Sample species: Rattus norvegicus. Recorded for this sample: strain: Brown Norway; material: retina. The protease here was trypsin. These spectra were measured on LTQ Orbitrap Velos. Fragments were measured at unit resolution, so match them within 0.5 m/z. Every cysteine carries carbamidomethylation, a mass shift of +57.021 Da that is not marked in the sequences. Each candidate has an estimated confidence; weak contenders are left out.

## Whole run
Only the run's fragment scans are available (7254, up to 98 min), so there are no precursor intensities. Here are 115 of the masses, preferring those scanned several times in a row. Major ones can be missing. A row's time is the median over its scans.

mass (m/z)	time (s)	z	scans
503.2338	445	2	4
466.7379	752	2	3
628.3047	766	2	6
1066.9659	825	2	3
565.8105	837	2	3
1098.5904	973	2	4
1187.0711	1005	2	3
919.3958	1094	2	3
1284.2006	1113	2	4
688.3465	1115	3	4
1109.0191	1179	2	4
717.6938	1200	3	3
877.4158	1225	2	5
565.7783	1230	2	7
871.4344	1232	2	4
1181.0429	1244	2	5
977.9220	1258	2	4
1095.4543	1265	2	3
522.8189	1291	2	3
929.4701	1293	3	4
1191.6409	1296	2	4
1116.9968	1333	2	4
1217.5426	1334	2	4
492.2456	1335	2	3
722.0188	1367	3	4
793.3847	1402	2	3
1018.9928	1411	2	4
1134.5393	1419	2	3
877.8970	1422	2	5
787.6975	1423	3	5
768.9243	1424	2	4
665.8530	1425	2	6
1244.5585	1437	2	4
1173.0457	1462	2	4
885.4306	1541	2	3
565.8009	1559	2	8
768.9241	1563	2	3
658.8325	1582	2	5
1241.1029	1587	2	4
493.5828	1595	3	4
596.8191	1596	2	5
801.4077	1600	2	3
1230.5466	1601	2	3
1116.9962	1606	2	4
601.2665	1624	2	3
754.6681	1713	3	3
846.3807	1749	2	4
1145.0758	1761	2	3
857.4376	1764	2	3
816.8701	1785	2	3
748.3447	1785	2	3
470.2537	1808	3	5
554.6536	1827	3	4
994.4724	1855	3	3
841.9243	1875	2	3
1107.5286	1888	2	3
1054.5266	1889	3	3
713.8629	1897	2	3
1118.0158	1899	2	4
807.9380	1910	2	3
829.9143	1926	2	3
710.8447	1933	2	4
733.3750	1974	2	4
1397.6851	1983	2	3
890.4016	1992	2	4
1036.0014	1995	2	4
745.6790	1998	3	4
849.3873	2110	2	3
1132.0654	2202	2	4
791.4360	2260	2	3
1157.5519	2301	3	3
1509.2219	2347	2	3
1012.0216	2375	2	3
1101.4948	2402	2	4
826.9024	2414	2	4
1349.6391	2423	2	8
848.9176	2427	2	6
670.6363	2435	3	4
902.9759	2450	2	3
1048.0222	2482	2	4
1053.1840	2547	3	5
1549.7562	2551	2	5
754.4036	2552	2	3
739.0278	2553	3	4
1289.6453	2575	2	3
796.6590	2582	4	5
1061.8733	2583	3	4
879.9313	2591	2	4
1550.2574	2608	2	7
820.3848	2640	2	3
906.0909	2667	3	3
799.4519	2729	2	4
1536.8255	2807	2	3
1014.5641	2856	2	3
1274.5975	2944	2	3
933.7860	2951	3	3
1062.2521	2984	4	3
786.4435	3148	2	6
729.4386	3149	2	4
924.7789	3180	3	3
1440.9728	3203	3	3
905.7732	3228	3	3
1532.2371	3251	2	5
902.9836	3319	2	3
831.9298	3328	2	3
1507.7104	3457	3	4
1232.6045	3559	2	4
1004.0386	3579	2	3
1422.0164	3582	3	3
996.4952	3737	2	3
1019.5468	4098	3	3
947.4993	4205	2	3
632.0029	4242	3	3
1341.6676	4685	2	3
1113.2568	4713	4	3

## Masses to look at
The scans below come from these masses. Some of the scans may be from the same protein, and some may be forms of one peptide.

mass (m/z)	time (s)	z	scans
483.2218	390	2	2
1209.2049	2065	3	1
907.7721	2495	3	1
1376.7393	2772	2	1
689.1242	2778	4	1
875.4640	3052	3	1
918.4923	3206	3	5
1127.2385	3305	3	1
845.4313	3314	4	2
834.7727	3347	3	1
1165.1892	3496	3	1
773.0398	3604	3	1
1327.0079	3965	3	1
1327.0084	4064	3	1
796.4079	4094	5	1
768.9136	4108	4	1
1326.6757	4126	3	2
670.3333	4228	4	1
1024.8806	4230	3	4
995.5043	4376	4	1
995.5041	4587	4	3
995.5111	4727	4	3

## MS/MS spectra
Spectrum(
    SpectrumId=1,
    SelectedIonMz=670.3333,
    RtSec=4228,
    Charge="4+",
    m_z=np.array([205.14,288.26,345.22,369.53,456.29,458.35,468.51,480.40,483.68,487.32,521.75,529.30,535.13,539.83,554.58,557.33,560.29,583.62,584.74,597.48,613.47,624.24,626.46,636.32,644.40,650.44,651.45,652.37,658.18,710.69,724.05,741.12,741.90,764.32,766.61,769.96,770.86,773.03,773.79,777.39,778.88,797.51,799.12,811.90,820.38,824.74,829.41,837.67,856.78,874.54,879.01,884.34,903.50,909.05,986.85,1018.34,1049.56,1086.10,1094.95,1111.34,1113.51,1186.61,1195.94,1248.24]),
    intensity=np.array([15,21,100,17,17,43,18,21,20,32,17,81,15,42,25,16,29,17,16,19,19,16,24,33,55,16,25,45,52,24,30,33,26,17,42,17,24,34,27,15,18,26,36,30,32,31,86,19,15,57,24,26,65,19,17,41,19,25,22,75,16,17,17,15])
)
Candidates:
  GKDLGLHMLEDFVDSFTEDALGLR (confidence 0.99)
Source protein: Family with sequence similarity 169, member A (Fam169a, A0A8I6G2A6)
Labelled peaks: 288.26 y2, 345.22 y3, 458.35 y4, 529.30 y5, 626.46 y6-18, 636.32 b17^3+, 644.40 y6, 741.12 b20^3+, 778.88 b21^3+, 829.41 b15^2+, 874.54 y8, 1018.34 b18^2+, 1111.34 b20^2+, 1195.94 b22^2+

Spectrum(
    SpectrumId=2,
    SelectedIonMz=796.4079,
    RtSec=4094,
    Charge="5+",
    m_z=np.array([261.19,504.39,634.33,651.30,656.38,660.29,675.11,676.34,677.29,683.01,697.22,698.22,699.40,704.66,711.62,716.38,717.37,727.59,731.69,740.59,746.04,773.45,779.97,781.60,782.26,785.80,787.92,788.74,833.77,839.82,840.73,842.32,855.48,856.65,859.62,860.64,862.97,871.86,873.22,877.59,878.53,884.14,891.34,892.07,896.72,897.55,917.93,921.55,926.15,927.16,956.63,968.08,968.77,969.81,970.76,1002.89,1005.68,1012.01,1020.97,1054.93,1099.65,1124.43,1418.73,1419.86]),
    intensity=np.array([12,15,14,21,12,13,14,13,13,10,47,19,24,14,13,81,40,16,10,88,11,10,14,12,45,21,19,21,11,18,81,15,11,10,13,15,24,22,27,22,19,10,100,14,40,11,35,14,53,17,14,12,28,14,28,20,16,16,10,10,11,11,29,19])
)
Candidates:
  LFDQFFGEHLLESDLFSTATSLSPFYLRPPSFLR (confidence 0.90)
Source protein: Alpha-crystallin B chain (Cryab, P23928)
Labelled peaks: 261.19 b2, 504.39 b4 or y4-18, 634.33 b5-17, 651.30 b5, 697.22 y11^2+, 699.40 y6-17, 716.38 y6, 717.37 y6 M+1, 740.59 y12^2+, 782.26 b13^2+, 839.82 b14^2+, 840.73 y14^2+, 855.48 b7 or y7-17, 891.34 y15^2+, 896.72 b15^2+, 1020.97 y18^2+, 1099.65 b19^2+

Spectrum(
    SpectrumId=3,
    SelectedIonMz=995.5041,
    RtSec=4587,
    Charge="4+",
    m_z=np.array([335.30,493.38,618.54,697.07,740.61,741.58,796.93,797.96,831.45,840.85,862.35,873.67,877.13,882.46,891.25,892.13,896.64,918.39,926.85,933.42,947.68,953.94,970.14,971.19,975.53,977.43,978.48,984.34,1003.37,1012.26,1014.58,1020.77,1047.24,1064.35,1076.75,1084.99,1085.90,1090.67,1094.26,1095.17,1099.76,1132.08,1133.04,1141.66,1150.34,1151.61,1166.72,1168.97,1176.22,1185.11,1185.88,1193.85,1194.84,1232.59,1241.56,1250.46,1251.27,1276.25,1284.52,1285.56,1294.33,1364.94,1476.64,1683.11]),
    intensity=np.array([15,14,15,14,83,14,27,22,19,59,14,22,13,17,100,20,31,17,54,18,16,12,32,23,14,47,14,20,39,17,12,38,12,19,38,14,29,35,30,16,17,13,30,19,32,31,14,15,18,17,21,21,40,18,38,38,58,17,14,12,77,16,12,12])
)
Candidates:
  LFDQFFGEHLLESDLFSTATSLSPFYLRPPSFLR selected as M+1 (confidence 0.35)
  LFDQ(deam)FFGEHLLESDLFSTATSLSPFYLRPPSFLR (confidence 0.25)
A deamidated peptide is hard to tell from a heavier isotope of the unmodified one.
Source protein: Alpha-crystallin B chain (Cryab, P23928), if the peptide is right
Labelled peaks (best match): 493.38 y8^2+, 697.07 y11^2+, 740.61 y12^2+, 796.93 y13^2+, 840.85 y14^2+, 891.25 y15^2+, 896.64 b15^2+, 926.85 y16^2+, 970.14 b16^2+, 977.43 y17^2+, 984.34 b8, 1020.77 y18^2+, 1064.35 b18^2+, 1090.67 b19-18^2+, 1094.26 y19^2+, 1099.76 b19^2+, 1150.34 b20^2+, 1193.85 b21^2+, 1250.46 b22^2+, 1476.64 b12

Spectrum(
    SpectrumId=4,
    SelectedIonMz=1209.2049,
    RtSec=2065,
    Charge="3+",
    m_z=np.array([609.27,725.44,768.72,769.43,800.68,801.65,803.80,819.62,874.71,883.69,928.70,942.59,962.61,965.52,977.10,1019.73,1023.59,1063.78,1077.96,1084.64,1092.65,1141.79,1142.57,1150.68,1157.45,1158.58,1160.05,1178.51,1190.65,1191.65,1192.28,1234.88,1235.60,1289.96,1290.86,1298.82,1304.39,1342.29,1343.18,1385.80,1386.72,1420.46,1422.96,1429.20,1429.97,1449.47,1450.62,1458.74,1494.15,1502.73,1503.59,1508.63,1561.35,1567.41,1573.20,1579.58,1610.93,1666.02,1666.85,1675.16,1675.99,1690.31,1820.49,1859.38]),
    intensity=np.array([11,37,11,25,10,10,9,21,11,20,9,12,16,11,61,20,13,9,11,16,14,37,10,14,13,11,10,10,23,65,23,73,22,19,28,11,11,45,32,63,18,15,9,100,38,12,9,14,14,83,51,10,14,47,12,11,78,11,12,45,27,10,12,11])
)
Candidates:
  FQESEFSSSQGEDENSAQTSPMASVNKIEYAAR selected as M+1 (confidence 0.90)
Source protein: Family with sequence similarity 169, member A (Fam169a, A0A8I6G2A6)
Labelled peaks: 609.27 y5, 725.44 y13^2+, 819.62 y15^2+, 883.69 y16^2+, 962.61 y18^2+, 1019.73 y19^2+, 1063.78 y9, 1141.79 y21^2+, 1150.68 y10, 1157.45 b10, 1158.58 b10 M+1, 1160.05 y32^3+, 1234.88 y23^2+, 1298.82 y24^2+, 1342.29 y25^2+, 1385.80 y26^2+, 1429.20 y27^2+, 1458.74 b13, 1502.73 y28^2+, 1508.63 b28^2+, 1567.41 y29^2+, 1573.20 b29^2+, 1610.93 y30^2+, 1675.16 y31^2+, 1690.31 b31^2+

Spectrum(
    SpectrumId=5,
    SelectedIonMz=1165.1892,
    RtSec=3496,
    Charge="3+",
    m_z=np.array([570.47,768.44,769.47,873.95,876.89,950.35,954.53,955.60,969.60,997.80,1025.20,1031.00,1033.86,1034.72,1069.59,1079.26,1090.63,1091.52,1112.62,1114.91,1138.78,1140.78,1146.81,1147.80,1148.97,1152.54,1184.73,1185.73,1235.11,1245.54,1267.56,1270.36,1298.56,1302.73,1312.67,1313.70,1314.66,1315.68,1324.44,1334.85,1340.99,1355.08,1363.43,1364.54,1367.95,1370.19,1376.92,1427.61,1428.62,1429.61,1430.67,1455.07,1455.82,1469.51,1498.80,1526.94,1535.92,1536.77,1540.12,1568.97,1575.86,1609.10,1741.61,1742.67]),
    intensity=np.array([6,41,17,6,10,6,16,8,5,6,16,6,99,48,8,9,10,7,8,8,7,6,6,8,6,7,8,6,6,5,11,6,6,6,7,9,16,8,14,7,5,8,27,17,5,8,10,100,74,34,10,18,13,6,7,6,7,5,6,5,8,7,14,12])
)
Candidates:
  FGFHTVTCCGFIPQVNEWQDDWPTFFTR selected as M+1 (confidence 0.45)
  FGFHTVTCCGFIPQVN(deam)EWQDDWPTFFTR (confidence 0.25)
  FGFHTVTCCGFIPQ(deam)VNEWQDDWPTFFTR (confidence 0.20)
A deamidated peptide is hard to tell from a heavier isotope of the unmodified one.
Source protein: protein-ribulosamine 3-kinase (Fn3k, D3ZZU8)
Labelled peaks (best match): 570.47 y4, 768.44 y6, 769.47 y6 M+1, 876.89 b15^2+, 950.35 b8, 954.53 y7, 955.60 y7 M+1, 1033.86 y16^2+, 1069.59 y8, 1312.67 y10, 1314.66 b11, 1315.68 b11 M+1, 1363.43 b22^2+, 1427.61 b12, 1428.62 b12 M+1, 1498.80 y11, 1535.92 b25^2+, 1741.61 y13, 1742.67 y13 M+1

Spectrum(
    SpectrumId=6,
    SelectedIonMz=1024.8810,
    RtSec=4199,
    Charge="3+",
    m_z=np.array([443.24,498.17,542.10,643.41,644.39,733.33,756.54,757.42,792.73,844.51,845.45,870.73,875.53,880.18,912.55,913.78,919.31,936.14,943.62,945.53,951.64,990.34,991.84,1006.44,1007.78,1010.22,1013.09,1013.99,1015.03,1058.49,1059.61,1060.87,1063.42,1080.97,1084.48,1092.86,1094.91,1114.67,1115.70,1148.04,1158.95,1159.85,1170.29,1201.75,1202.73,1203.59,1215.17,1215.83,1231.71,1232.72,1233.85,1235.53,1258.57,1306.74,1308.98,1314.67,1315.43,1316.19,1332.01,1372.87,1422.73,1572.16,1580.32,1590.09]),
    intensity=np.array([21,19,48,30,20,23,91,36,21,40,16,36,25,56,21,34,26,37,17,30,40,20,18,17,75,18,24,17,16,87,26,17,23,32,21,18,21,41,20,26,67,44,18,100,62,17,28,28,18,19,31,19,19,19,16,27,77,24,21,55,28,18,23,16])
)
Candidates:
  KYR(cit)IPADVDPLTITSSLSSDGVLTVNGPR (confidence 0.30)
Source protein: Alpha-crystallin B chain (Cryab, P23928), if the peptide is right
Labelled peaks: 443.24 y4, 643.41 y6, 756.54 y7, 757.42 y7 M+1, 844.51 b24^3+, 880.18 b16^2+, 912.55 y9, 1007.78 y20^2+, 1080.97 b20^2+, 1114.67 y11, 1115.70 y11 M+1, 1158.95 b22^2+, 1201.75 y12, 1202.73 y12 M+1, 1215.83 b23^2+, 1306.74 b25-18^2+, 1314.67 y13, 1372.87 b26^2+

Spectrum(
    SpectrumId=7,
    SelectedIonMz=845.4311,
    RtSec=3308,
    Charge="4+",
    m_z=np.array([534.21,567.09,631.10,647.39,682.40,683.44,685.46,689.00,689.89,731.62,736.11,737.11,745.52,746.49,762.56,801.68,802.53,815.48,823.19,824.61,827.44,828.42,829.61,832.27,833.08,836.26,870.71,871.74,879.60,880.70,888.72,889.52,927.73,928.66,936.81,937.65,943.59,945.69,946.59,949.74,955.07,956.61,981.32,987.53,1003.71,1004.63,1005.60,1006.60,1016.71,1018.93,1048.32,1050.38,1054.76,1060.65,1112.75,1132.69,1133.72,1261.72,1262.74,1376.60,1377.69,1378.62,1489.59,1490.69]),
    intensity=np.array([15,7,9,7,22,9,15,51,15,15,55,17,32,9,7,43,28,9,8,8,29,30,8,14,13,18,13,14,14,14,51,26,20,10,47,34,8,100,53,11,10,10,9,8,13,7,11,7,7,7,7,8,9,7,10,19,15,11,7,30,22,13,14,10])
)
Candidates:
  AFAMIIDKLEEDINSSMTNSTAASRPPVTLR (confidence 0.90)
Source protein: Poly(rC) binding protein 1 (Pcbp1, A0A8I6AH91)
Labelled peaks: 534.21 b5, 647.39 b6, 682.40 y6, 683.44 y6 M+1, 685.46 y13^2+, 689.00 b12^2+, 736.11 y14^2+, 745.52 b13^2+, 762.56 b7, 801.68 y15^2+, 888.72 y17^2+, 945.69 y18^2+, 955.07 b17^2+, 1003.71 b9, 1004.63 b9 M+1, 1005.60 b18^2+, 1132.69 b10, 1133.72 b10 M+1, 1261.72 b11, 1262.74 b11 M+1, 1376.60 b12, 1377.69 b12 M+1, 1489.59 b13, 1490.69 b13 M+1

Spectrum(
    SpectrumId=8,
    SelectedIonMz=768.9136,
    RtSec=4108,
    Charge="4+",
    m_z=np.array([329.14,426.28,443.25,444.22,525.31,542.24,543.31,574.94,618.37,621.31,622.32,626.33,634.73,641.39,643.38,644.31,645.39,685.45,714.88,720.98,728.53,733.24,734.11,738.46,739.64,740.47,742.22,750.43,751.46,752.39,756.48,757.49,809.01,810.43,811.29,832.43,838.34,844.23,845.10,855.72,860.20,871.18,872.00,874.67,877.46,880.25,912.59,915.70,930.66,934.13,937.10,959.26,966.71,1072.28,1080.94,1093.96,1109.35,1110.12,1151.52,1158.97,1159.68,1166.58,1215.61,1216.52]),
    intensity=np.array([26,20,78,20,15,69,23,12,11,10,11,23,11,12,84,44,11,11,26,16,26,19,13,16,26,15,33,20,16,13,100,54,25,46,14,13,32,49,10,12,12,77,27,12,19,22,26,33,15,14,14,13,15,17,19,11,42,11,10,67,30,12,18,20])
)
Candidates:
  KYRIPADVDPLTITSSLSSDGVLTVNGPR selected as M+1 (confidence 0.20)
  KYR(cit)IPADVDPLTITSSLSSDGVLTVNGPR (confidence 0.15)
Source protein: Alpha-crystallin B chain (Cryab, P23928), if the peptide is right
Labelled peaks (best match): 329.14 y3, 426.28 y4-17, 443.25 y4, 444.22 y4 M+1, 525.31 y5-17, 542.24 y5, 641.39 b5-17, 643.38 y6, 644.31 y6 M+1, 685.45 b12^2+, 720.98 b20^3+, 738.46 y7-18, 742.22 b13^2+, 756.48 y7, 757.49 y7 M+1, 810.43 b23^3+, 844.23 b24^3+ or b7, 912.59 y9, 959.26 y19^2+, 1080.94 b20^2+, 1109.35 b21^2+, 1158.97 b22^2+, 1215.61 b23^2+

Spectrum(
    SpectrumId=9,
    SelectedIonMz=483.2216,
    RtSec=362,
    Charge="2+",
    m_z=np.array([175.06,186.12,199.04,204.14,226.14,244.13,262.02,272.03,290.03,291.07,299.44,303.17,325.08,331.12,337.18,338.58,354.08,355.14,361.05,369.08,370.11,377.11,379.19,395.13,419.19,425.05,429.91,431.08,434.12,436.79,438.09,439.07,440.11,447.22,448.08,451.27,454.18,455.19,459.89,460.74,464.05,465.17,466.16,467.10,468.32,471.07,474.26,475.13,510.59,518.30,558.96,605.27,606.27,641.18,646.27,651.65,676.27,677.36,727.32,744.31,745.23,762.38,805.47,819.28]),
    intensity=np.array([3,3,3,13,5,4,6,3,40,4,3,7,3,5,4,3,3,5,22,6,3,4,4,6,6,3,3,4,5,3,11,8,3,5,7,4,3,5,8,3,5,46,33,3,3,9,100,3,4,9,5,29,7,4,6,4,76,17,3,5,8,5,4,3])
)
Candidates:
  CEASNTVGK (confidence 0.99)
Source protein: Cell adhesion molecule 1 (Cadm1, Q6AYP5)
Labelled peaks: 186.12 y2-18, 204.14 y2, 262.02 a2, 272.03 b2-18, 290.03 b2, 303.17 y3, 361.05 b3, 448.08 b4, 474.26 precursor-18^2+, 518.30 y5, 605.27 y6, 606.27 y6 M+1, 646.27 b6-17, 676.27 y7, 677.36 y7 M+1, 744.31 b7-18, 745.23 b7-17, 762.38 b7, 819.28 b8

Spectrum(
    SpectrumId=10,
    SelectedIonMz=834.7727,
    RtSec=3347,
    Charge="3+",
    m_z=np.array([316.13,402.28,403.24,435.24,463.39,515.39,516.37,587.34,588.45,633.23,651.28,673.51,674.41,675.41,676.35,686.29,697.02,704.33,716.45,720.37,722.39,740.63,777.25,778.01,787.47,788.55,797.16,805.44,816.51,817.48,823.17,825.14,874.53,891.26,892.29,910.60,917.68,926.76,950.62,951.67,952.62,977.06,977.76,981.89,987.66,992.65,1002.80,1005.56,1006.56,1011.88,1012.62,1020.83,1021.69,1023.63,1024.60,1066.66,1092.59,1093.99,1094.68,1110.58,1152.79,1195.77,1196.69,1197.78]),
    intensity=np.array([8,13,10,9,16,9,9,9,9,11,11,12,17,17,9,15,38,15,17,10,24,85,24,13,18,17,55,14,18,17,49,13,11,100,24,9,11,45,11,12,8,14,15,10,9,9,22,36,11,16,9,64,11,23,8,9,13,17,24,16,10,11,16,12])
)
Relative to scan 2, this peptide measures about 1475.71 Da lighter. Shared peaks include scan 2's y6, y11^2+, y12^2+, y15^2+ and y18^2+.
Candidates:
  SDLFSTATSLSPFYLRPPSFLR (confidence 0.99)
Source protein: Alpha-crystallin B chain (Cryab, P23928)
Labelled peaks: 316.13 b3, 435.24 y3 or a4, 463.39 b4, 651.28 b6, 697.02 y11^2+, 704.33 b7-18, 716.45 y6, 722.39 b7, 740.63 y12^2+, 797.16 y13^2+, 805.44 b8-18, 891.26 y15^2+, 910.60 b9, 926.76 y16^2+, 977.06 y17^2+, 1005.56 b10-18, 1006.56 b10-18 M+1, 1020.83 y18^2+, 1023.63 b10, 1024.60 b10 M+1, 1092.59 b11-18, 1110.58 b11

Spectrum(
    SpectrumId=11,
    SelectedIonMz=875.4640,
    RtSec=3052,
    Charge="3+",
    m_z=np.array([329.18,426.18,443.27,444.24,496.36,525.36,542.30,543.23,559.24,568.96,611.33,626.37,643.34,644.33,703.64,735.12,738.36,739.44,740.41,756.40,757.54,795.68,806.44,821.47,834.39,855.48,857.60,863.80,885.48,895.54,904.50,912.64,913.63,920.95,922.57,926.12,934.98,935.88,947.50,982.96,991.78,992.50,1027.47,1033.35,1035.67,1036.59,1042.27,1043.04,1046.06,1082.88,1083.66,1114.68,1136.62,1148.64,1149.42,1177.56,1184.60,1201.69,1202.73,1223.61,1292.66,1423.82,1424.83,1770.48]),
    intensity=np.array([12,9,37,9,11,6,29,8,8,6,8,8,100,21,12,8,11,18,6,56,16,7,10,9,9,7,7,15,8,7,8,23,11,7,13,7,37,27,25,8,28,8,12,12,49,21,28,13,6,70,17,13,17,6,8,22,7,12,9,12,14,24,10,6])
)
Candidates:
  IPADVDPLTITSSLSSDGVLTVNGPR (confidence 0.99)
Source protein: Alpha-crystallin B chain (Cryab, P23928)
Labelled peaks: 329.18 y3, 426.18 y4-17, 443.27 y4, 444.24 y4 M+1, 496.36 b5, 525.36 y5-17, 542.30 y5, 543.23 y5 M+1, 568.96 b11^2+, 611.33 b6, 626.37 y6-17, 643.34 y6, 644.33 y6 M+1, 703.64 b14-18^2+, 738.36 y7-18, 739.44 y7-17, 740.41 y7-17 M+1, 756.40 y7, 757.54 y7 M+1, 795.68 y16^2+, 821.47 b8, 855.48 y8, 885.48 b18^2+, 895.54 y9-17, 904.50 b9-18, 912.64 y9, 913.63 y9 M+1, 922.57 b9, 926.12 b19-18^2+, 934.98 b19^2+, 991.78 b20^2+, 1027.47 y10, 1033.35 b21-18^2+, 1035.67 b10, 1036.59 b10 M+1, 1042.27 b21^2+, 1082.88 b22-18^2+, 1114.68 y11 or y22^2+, 1136.62 b11, 1148.64 b23^2+, 1177.56 b24^2+, 1184.60 y12-17, 1201.69 y12, 1202.73 y12 M+1, 1223.61 b12, 1292.66 b13-18, 1423.82 b14, 1424.83 b14 M+1

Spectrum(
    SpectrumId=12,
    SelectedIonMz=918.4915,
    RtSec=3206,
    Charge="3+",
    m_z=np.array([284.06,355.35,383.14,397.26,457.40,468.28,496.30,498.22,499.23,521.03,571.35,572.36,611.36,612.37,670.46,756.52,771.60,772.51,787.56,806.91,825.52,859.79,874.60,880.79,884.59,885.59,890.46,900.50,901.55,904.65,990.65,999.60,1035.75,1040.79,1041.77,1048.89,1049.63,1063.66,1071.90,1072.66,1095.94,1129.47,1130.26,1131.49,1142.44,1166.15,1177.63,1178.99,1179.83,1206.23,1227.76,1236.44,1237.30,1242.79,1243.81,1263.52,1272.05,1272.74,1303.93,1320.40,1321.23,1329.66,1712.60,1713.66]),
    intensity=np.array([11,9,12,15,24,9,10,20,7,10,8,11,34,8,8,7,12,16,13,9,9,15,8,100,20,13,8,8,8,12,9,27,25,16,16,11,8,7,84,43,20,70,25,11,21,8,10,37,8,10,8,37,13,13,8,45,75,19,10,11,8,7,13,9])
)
Relative to scan 11, the neutral mass is about 129.08 Da heavier. The peaks in common include scan 11's b5, b6, b10 and b24^2+. Moved by the same mass: that scan's y4 to 572.36 (y5 here), y6 to 772.51 (y7 here), y9 to 1041.77 (y10 here).
Candidates:
  IPADVDPLTITSSLSSDGVLTVN(deam)GPRK (confidence 0.70)
Source protein: Alpha-crystallin B chain (Cryab, P23928), if the peptide is right
Labelled peaks: 397.26 b4, 457.40 y4, 496.30 b5, 572.36 y5, 611.36 b6, 612.37 b6 M+1, 772.51 y7, 880.79 y26^3+, 1035.75 b10, 1041.77 y10, 1071.90 y21^2+, 1129.47 y22^2+, 1177.63 b24^2+, 1178.99 y23^2+, 1227.76 y24-18^2+, 1236.44 y24^2+, 1272.05 y25^2+

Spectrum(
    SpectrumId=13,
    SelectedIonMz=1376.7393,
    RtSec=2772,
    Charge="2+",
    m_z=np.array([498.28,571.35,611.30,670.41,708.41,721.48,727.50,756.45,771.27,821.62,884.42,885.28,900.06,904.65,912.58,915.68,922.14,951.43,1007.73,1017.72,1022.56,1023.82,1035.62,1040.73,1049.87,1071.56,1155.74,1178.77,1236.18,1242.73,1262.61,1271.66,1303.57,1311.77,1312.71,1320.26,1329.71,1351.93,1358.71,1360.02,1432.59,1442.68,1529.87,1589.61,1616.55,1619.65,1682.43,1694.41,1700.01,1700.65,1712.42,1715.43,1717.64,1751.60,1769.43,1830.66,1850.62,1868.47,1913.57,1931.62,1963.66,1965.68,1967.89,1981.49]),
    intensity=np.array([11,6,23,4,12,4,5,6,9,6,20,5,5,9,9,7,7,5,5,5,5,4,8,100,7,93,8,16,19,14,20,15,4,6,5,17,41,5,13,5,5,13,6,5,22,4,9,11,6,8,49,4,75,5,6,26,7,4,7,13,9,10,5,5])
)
Compared with scan 11, the neutral mass is about 128.09 Da heavier. Shared peaks include scan 11's b6 and b10. Moved by the same mass: that scan's y4 to 571.35 (y5 here), y5 to 670.41 (y6 here), y6 to 771.27 (y7 here), y7 to 884.42 (y8 here), y9 to 1040.73 (y10 here).
Candidates:
  IPADVDPLTITSSLSSDGVLTVNGPRK (confidence 0.99)
Source protein: Alpha-crystallin B chain (Cryab, P23928)
Labelled peaks: 571.35 y5, 611.30 b6, 670.41 y6, 708.41 b7, 771.27 y7, 884.42 y8, 885.28 y8 M+1, 1022.56 y10-18, 1035.62 b10, 1040.73 y10, 1071.56 y21^2+, 1155.74 y11, 1178.77 y23^2+, 1236.18 y24^2+, 1242.73 y12, 1262.61 y25-18^2+, 1271.66 y25^2+, 1320.26 y26^2+, 1329.71 y13, 1442.68 y14, 1529.87 y15, 1616.55 y16, 1700.65 y17-17, 1712.42 b17, 1717.64 y17, 1751.60 b18-18, 1830.66 y18

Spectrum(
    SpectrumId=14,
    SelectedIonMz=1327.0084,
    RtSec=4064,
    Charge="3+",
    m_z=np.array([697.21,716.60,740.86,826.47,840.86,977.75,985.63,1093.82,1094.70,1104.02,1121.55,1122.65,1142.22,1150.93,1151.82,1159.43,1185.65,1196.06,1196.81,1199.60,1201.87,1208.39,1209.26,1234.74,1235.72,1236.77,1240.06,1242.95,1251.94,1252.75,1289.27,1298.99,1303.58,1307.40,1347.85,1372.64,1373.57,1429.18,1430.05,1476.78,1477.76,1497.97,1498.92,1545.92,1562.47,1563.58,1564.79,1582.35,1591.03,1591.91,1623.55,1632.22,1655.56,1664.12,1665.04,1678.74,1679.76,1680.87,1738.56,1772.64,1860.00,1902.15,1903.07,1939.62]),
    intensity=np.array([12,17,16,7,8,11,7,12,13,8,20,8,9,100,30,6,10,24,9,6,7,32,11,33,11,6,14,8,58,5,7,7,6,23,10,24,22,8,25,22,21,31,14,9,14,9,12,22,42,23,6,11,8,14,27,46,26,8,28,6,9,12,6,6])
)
Candidates:
  LFDQFFGEHLLESDLFSTATSLSPFYLRPPSFLR selected as M+1 (confidence 0.40)
Source protein: Alpha-crystallin B chain (Cryab, P23928), if the peptide is right
Labelled peaks: 697.21 y11^2+, 716.60 y6, 840.86 y14^2+, 985.63 y8, 1121.55 b9, 1122.65 b9 M+1, 1150.93 y20^2+, 1201.87 y31^3+, 1208.39 y21^2+, 1234.74 b10, 1235.72 b10 M+1, 1240.06 y32^3+, 1251.94 y22^2+, 1289.27 y33^3+, 1307.40 y23-18^2+, 1347.85 b11, 1372.64 y24^2+, 1429.18 y25^2+, 1476.78 b12, 1477.76 b12 M+1, 1497.97 y26^2+, 1562.47 y27^2+, 1591.03 y28^2+, 1632.22 b28^2+, 1655.56 y29-18^2+, 1678.74 b14, 1679.76 b14 M+1, 1772.64 b31^2+

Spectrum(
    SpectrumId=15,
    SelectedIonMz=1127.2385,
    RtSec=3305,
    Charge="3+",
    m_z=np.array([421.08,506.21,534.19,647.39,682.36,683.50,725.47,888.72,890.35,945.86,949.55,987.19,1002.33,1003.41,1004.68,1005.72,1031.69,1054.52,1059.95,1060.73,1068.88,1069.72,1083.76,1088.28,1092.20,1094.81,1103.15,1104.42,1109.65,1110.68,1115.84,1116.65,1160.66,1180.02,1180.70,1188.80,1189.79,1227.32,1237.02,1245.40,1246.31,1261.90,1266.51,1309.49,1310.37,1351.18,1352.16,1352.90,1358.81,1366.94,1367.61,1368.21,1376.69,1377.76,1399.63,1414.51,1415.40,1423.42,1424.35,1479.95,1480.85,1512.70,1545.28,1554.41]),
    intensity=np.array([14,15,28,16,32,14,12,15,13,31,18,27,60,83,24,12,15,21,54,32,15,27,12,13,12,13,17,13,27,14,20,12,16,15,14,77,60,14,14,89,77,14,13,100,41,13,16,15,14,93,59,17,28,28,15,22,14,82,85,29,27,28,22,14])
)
Candidates:
  AFAMIIDKLEEDINSSMTNSTAASRPPVTLR selected as M+1 (confidence 0.30)
  AFAMIIDKLEEDINSSMTN(deam)STAASRPPVTLR (confidence 0.30)
  AFAMIIDKLEEDIN(deam)SSMTNSTAASRPPVTLR (confidence 0.25)
Source protein: Poly(rC) binding protein 1 (Pcbp1, A0A8I6AH91)
Labelled peaks (best match): 421.08 b4, 506.21 a5, 534.19 b5, 647.39 b6, 682.36 y6, 683.50 y6 M+1, 888.72 y17^2+, 890.35 b8, 945.86 y18^2+ or b17-18^2+, 1002.33 y19^2+, 1003.41 b9, 1059.95 y20^2+, 1188.80 y22^2+, 1245.40 y23^2+, 1309.49 y24^2+, 1366.94 y25^2+, 1376.69 b12, 1377.76 b12 M+1, 1423.42 y26^2+, 1479.95 y27^2+, 1545.28 y28^2+

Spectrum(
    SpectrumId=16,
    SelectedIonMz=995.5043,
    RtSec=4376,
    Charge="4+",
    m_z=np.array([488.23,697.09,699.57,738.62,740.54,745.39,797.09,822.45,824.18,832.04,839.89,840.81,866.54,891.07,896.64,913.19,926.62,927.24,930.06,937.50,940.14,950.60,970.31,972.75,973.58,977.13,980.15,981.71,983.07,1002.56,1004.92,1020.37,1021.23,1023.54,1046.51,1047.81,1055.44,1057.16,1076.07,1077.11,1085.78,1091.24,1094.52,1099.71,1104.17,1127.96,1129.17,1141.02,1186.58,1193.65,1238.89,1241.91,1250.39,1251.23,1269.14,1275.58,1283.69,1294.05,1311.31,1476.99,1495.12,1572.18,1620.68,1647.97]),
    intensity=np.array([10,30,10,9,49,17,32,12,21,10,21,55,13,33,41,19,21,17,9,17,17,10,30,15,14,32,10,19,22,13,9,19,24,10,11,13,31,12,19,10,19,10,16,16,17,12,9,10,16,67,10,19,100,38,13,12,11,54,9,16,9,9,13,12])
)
Candidates:
  LFDQ(deam)FFGEHLLESDLFSTATSLSPFYLRPPSFLR (confidence 0.25)
  LFDQFFGEHLLESDLFSTATSLSPFYLRPPSFLR selected as M+1 (confidence 0.10)
Source protein: Alpha-crystallin B chain (Cryab, P23928), if the peptide is right
Labelled peaks (best match): 488.23 b4-17, 697.09 y11^2+, 740.54 y12^2+, 797.09 y13^2+, 840.81 b14^2+ or y14^2+, 891.07 y15^2+, 926.62 y16^2+, 970.31 b16^2+, 977.13 y17^2+, 1091.24 b19-18^2+, 1094.52 y19^2+ or a9, 1250.39 b22^2+, 1269.14 b33^3+, 1294.05 b23^2+

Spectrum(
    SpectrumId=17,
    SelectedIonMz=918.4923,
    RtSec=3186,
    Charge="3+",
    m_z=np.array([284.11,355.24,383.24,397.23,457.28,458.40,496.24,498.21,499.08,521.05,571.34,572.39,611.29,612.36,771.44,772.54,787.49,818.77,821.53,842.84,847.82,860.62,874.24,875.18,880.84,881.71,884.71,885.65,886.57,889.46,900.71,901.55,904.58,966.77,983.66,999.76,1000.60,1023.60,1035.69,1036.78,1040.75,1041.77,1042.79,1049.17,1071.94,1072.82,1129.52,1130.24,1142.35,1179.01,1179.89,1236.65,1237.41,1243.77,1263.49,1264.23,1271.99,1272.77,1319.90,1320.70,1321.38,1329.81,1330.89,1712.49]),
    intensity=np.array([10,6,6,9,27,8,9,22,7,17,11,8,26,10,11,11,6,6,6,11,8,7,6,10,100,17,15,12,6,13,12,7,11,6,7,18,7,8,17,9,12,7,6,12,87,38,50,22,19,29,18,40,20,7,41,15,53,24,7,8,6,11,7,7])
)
Against scan 13, this peptide measures about 0.99 Da heavier. Recurring here: that scan's b6, b10, y21^2+, y23^2+, y24^2+, y25^2+ and y26^2+.
Candidates:
  IPADVDPLTITSSLSSDGVLTVN(deam)GPRK (confidence 0.80)
Source protein: Alpha-crystallin B chain (Cryab, P23928), if the peptide is right
Labelled peaks: 383.24 y3-17, 397.23 b4, 457.28 y4, 458.40 y4 M+1, 496.24 b5, 611.29 b6, 612.36 b6 M+1, 821.53 b8, 847.82 b17-18^2+, 880.84 y26^3+, 904.58 b9-18, 1035.69 b10, 1036.78 b10 M+1, 1071.94 y21^2+, 1129.52 y22^2+, 1179.01 y23^2+, 1236.65 y24^2+, 1243.77 y12, 1271.99 y25^2+, 1320.70 y26^2+

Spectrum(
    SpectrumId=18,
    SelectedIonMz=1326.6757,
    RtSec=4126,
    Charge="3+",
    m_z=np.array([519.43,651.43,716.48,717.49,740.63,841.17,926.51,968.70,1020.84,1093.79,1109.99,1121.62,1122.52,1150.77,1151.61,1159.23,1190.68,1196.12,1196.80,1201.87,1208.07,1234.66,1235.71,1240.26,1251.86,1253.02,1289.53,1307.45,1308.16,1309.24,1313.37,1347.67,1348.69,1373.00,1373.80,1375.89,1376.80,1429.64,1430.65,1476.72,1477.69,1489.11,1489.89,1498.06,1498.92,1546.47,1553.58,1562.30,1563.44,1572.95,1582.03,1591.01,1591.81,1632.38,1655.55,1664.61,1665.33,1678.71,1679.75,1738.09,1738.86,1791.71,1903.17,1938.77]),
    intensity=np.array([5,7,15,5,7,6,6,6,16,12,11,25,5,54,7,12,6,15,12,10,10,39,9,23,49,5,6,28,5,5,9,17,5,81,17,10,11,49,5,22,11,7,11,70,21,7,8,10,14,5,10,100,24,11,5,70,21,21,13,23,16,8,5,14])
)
The same neutral mass as scan 2, in a different charge state. Shared peaks include scan 2's b5, y6, y12^2+ and y18^2+.
Candidates:
  LFDQFFGEHLLESDLFSTATSLSPFYLRPPSFLR (confidence 0.99)
Source protein: Alpha-crystallin B chain (Cryab, P23928)
Labelled peaks: 651.43 b5, 716.48 y6, 717.49 y6 M+1, 740.63 y12^2+, 926.51 y16^2+, 1020.84 y18^2+, 1109.99 y29^3+, 1121.62 b9, 1122.52 b9 M+1, 1150.77 y20^2+, 1159.23 y30^3+, 1201.87 y31^3+, 1208.07 y21^2+, 1234.66 b10, 1235.71 b10 M+1, 1240.26 y32^3+, 1251.86 y22^2+, 1307.45 y23-18^2+, 1347.67 b11, 1348.69 b11 M+1, 1373.00 y24^2+, 1375.89 y11-17, 1376.80 y11-17 M+1, 1429.64 y25^2+, 1476.72 b12, 1477.69 b12 M+1, 1498.06 y26^2+, 1553.58 b27^2+ or y27-18^2+, 1562.30 y27^2+, 1582.03 y28-18^2+, 1591.01 y28^2+, 1655.55 y29-18^2+, 1664.61 y29^2+, 1678.71 b14, 1738.09 y30^2+, 1791.71 b15, 1938.77 b16

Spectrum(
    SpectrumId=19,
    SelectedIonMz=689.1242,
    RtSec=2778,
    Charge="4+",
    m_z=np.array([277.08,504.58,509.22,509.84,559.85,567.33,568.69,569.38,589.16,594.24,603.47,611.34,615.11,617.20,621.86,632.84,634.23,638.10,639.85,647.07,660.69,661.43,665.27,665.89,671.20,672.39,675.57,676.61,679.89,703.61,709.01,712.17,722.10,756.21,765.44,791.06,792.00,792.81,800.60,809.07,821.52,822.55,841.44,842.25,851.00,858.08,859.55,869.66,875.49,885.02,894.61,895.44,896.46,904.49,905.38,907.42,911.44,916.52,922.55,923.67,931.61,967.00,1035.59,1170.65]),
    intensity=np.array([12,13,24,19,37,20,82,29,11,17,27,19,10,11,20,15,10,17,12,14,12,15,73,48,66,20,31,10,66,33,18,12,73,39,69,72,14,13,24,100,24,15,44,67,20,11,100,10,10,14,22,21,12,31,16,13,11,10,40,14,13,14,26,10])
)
Candidates:
  IPADVDPLTITSSLSSDGVLTVNGPRK selected as M+1 (confidence 0.90)
Source protein: Alpha-crystallin B chain (Cryab, P23928)
Labelled peaks: 611.34 b6, 621.86 y12^2+, 647.07 b13-18^2+, 665.27 y13^2+, 703.61 b14-18^2+, 722.10 y14^2+, 756.21 b15^2+, 765.44 y15^2+, 809.07 y16^2+, 821.52 b8, 822.55 b8 M+1, 859.55 y17^2+, 904.49 b9-18, 905.38 b9-18 M+1, 922.55 b9, 923.67 b9 M+1, 967.00 y19^2+, 1035.59 b10

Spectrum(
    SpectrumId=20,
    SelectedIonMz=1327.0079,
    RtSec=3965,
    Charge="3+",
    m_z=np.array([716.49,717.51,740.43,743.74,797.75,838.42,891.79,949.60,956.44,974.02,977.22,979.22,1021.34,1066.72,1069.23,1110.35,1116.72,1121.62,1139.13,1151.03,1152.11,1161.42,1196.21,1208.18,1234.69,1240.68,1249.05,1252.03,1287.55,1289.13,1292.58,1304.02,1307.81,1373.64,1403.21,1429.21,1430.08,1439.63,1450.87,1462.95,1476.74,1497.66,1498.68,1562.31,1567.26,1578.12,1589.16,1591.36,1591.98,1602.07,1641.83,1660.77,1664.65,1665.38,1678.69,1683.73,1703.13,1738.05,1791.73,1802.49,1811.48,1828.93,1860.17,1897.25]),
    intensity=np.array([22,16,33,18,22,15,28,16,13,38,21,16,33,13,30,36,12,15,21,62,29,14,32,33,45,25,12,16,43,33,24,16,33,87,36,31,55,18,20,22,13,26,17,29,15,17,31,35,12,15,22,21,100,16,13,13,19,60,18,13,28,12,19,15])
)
Candidates: unidentified

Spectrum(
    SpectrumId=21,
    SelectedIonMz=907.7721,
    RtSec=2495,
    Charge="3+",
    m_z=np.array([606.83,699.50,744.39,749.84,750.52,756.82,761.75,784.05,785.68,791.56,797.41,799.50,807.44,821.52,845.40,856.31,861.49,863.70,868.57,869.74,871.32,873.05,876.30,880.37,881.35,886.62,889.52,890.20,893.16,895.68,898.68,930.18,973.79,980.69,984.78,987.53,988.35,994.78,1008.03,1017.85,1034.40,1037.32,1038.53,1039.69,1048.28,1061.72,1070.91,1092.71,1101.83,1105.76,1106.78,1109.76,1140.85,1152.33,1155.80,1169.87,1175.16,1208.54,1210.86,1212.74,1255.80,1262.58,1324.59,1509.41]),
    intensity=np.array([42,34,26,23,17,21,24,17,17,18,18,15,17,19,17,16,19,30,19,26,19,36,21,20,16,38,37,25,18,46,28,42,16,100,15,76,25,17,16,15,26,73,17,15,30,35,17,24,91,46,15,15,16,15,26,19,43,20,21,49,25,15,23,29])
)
Candidates:
  EGDAFELTCEATGKPQPVMVTWVR (confidence 0.99)
Source protein: Cell adhesion molecule 1 (Cadm1, Q6AYP5)
Labelled peaks: 606.83 y10^2+, 699.50 y12^2+, 744.39 b7-18, 749.84 y13^2+, 784.05 y20^3+, 785.68 y14^2+, 791.56 y6, 845.40 b8-18, 930.18 y16^2+, 980.69 y17^2+, 987.53 y8, 988.35 y8 M+1, 1037.32 y18^2+, 1101.83 y19^2+, 1152.33 b10, 1175.16 y20^2+, 1210.86 y21^2+, 1212.74 y10, 1324.59 b12

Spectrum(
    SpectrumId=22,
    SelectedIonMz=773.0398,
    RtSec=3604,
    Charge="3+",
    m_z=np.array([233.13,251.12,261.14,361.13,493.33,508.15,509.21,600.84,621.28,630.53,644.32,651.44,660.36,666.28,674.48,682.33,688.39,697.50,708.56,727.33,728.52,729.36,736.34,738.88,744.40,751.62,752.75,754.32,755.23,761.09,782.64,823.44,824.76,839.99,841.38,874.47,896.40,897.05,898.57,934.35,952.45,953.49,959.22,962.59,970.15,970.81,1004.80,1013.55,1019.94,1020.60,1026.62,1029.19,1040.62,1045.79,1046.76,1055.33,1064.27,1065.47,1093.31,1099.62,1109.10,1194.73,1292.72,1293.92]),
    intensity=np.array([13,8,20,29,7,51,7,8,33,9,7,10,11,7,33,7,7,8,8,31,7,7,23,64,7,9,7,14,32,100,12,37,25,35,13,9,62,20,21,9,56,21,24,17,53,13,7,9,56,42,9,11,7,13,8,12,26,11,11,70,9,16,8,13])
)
Against scan 2, the neutral mass is about 1660.91 Da lighter. Shared peaks include that scan's b2, b5, b13^2+, b14^2+, b15^2+ and b19^2+.
Candidates:
  LFDQFFGEHLLESDLFSTAT (confidence 0.99)
Source protein: Alpha-crystallin B chain (Cryab, P23928)
Labelled peaks: 233.13 a2, 261.14 b2, 361.13 y4-18, 651.44 b5, 674.48 b11^2+, 736.34 y7-18, 738.88 b12^2+, 751.62 y14-18^2+, 754.32 y7, 782.64 b13^2+, 839.99 b14^2+, 841.38 y8, 896.40 b15^2+, 898.57 y16-18^2+, 962.59 y17-18^2+, 970.15 b16^2+, 1013.55 b17^2+, 1029.19 y18^2+, 1064.27 b18^2+, 1099.62 b19^2+

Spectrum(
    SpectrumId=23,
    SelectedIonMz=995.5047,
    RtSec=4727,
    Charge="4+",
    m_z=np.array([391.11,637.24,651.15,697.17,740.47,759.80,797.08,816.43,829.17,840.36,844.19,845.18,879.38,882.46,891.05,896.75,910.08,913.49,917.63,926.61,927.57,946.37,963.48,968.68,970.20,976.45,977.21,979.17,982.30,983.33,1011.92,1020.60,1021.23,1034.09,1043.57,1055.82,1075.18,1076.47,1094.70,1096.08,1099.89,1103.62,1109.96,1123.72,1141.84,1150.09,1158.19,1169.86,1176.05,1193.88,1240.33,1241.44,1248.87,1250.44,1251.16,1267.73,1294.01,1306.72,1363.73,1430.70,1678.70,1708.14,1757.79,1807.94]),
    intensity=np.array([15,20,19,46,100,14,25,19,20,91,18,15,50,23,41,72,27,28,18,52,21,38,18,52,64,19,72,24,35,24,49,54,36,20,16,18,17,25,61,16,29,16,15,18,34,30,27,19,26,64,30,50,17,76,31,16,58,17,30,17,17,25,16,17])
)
Candidates:
  LFDQ(deam)FFGEHLLESDLFSTATSLSPFYLRPPSFLR (confidence 0.15)
  LFDQFFGEHLLESDLFSTATSLSPFYLRPPSFLR selected as M+1 (confidence 0.10)
Source protein: Alpha-crystallin B chain (Cryab, P23928), if the peptide is right
Labelled peaks (best match): 697.17 y11^2+, 740.47 y12^2+, 797.08 y13^2+, 840.36 b14^2+ or y14^2+, 891.05 y15^2+, 926.61 y16^2+, 977.21 y17^2+, 1020.60 y18^2+, 1099.89 b19^2+, 1109.96 y29^3+, 1193.88 b21^2+, 1240.33 y32^3+, 1250.44 b22^2+, 1294.01 b23^2+, 1363.73 y24-18^2+

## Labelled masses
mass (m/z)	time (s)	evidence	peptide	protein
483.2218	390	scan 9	CEASNTVGK	Cadm1
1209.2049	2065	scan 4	FQESEFSSSQGEDENSAQTSPMASVNKIEYAAR selected as M+1	Fam169a
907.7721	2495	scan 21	EGDAFELTCEATGKPQPVMVTWVR	Cadm1
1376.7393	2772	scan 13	IPADVDPLTITSSLSSDGVLTVNGPRK	Cryab
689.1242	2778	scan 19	IPADVDPLTITSSLSSDGVLTVNGPRK selected as M+1	Cryab
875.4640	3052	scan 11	IPADVDPLTITSSLSSDGVLTVNGPR	Cryab
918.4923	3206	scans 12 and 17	IPADVDPLTITSSLSSDGVLTVN(deam)GPRK (uncertain)	Cryab, if the peptide is right
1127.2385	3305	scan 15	AFAMIIDKLEEDINSSMTNSTAASRPPVTLR selected as M+1 (modification uncertain)	Pcbp1
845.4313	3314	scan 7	AFAMIIDKLEEDINSSMTNSTAASRPPVTLR	Pcbp1
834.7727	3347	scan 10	SDLFSTATSLSPFYLRPPSFLR	Cryab
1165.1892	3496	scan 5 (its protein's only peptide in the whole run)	FGFHTVTCCGFIPQVNEWQDDWPTFFTR selected as M+1 (uncertain)	Fn3k (rests on one peptide)
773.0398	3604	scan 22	LFDQFFGEHLLESDLFSTAT	Cryab
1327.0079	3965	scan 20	unknown	-
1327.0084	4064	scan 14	LFDQFFGEHLLESDLFSTATSLSPFYLRPPSFLR selected as M+1 (only a guess)	Cryab, if the peptide is right
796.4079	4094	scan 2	LFDQFFGEHLLESDLFSTATSLSPFYLRPPSFLR	Cryab
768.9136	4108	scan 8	KYRIPADVDPLTITSSLSSDGVLTVNGPR selected as M+1 (only a guess)	Cryab, if the peptide is right
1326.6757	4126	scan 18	LFDQFFGEHLLESDLFSTATSLSPFYLRPPSFLR	Cryab
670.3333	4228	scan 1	GKDLGLHMLEDFVDSFTEDALGLR	Fam169a
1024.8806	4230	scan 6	KYR(cit)IPADVDPLTITSSLSSDGVLTVNGPR (only a guess)	Cryab, if the peptide is right
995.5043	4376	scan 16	LFDQ(deam)FFGEHLLESDLFSTATSLSPFYLRPPSFLR (only a guess)	Cryab, if the peptide is right
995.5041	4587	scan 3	LFDQFFGEHLLESDLFSTATSLSPFYLRPPSFLR selected as M+1 (only a guess)	Cryab, if the peptide is right
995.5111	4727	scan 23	LFDQ(deam)FFGEHLLESDLFSTATSLSPFYLRPPSFLR (only a guess)	Cryab, if the peptide is right

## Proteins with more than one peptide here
- Scans 1 and 4: 2 peptides of Family with sequence similarity 169, member A (Fam169a, A0A8I6G2A6). These scans cover residues 194-217 and 343-375 of its 666 residues.
- Scans 2, 10, 11, 13, 18, 19 and 22: 5 peptides of Alpha-crystallin B chain (Cryab, P23928). These scans cover residues 23-56 and 124-150 of its 175 residues. Scans 3, 6, 8, 12, 14, 16, 17 and 23 may belong here too.
- Scans 9 and 21: 2 peptides of Cell adhesion molecule 1 (Cadm1, Q6AYP5). These scans cover residues 262-285 and 316-324 of its 476 residues.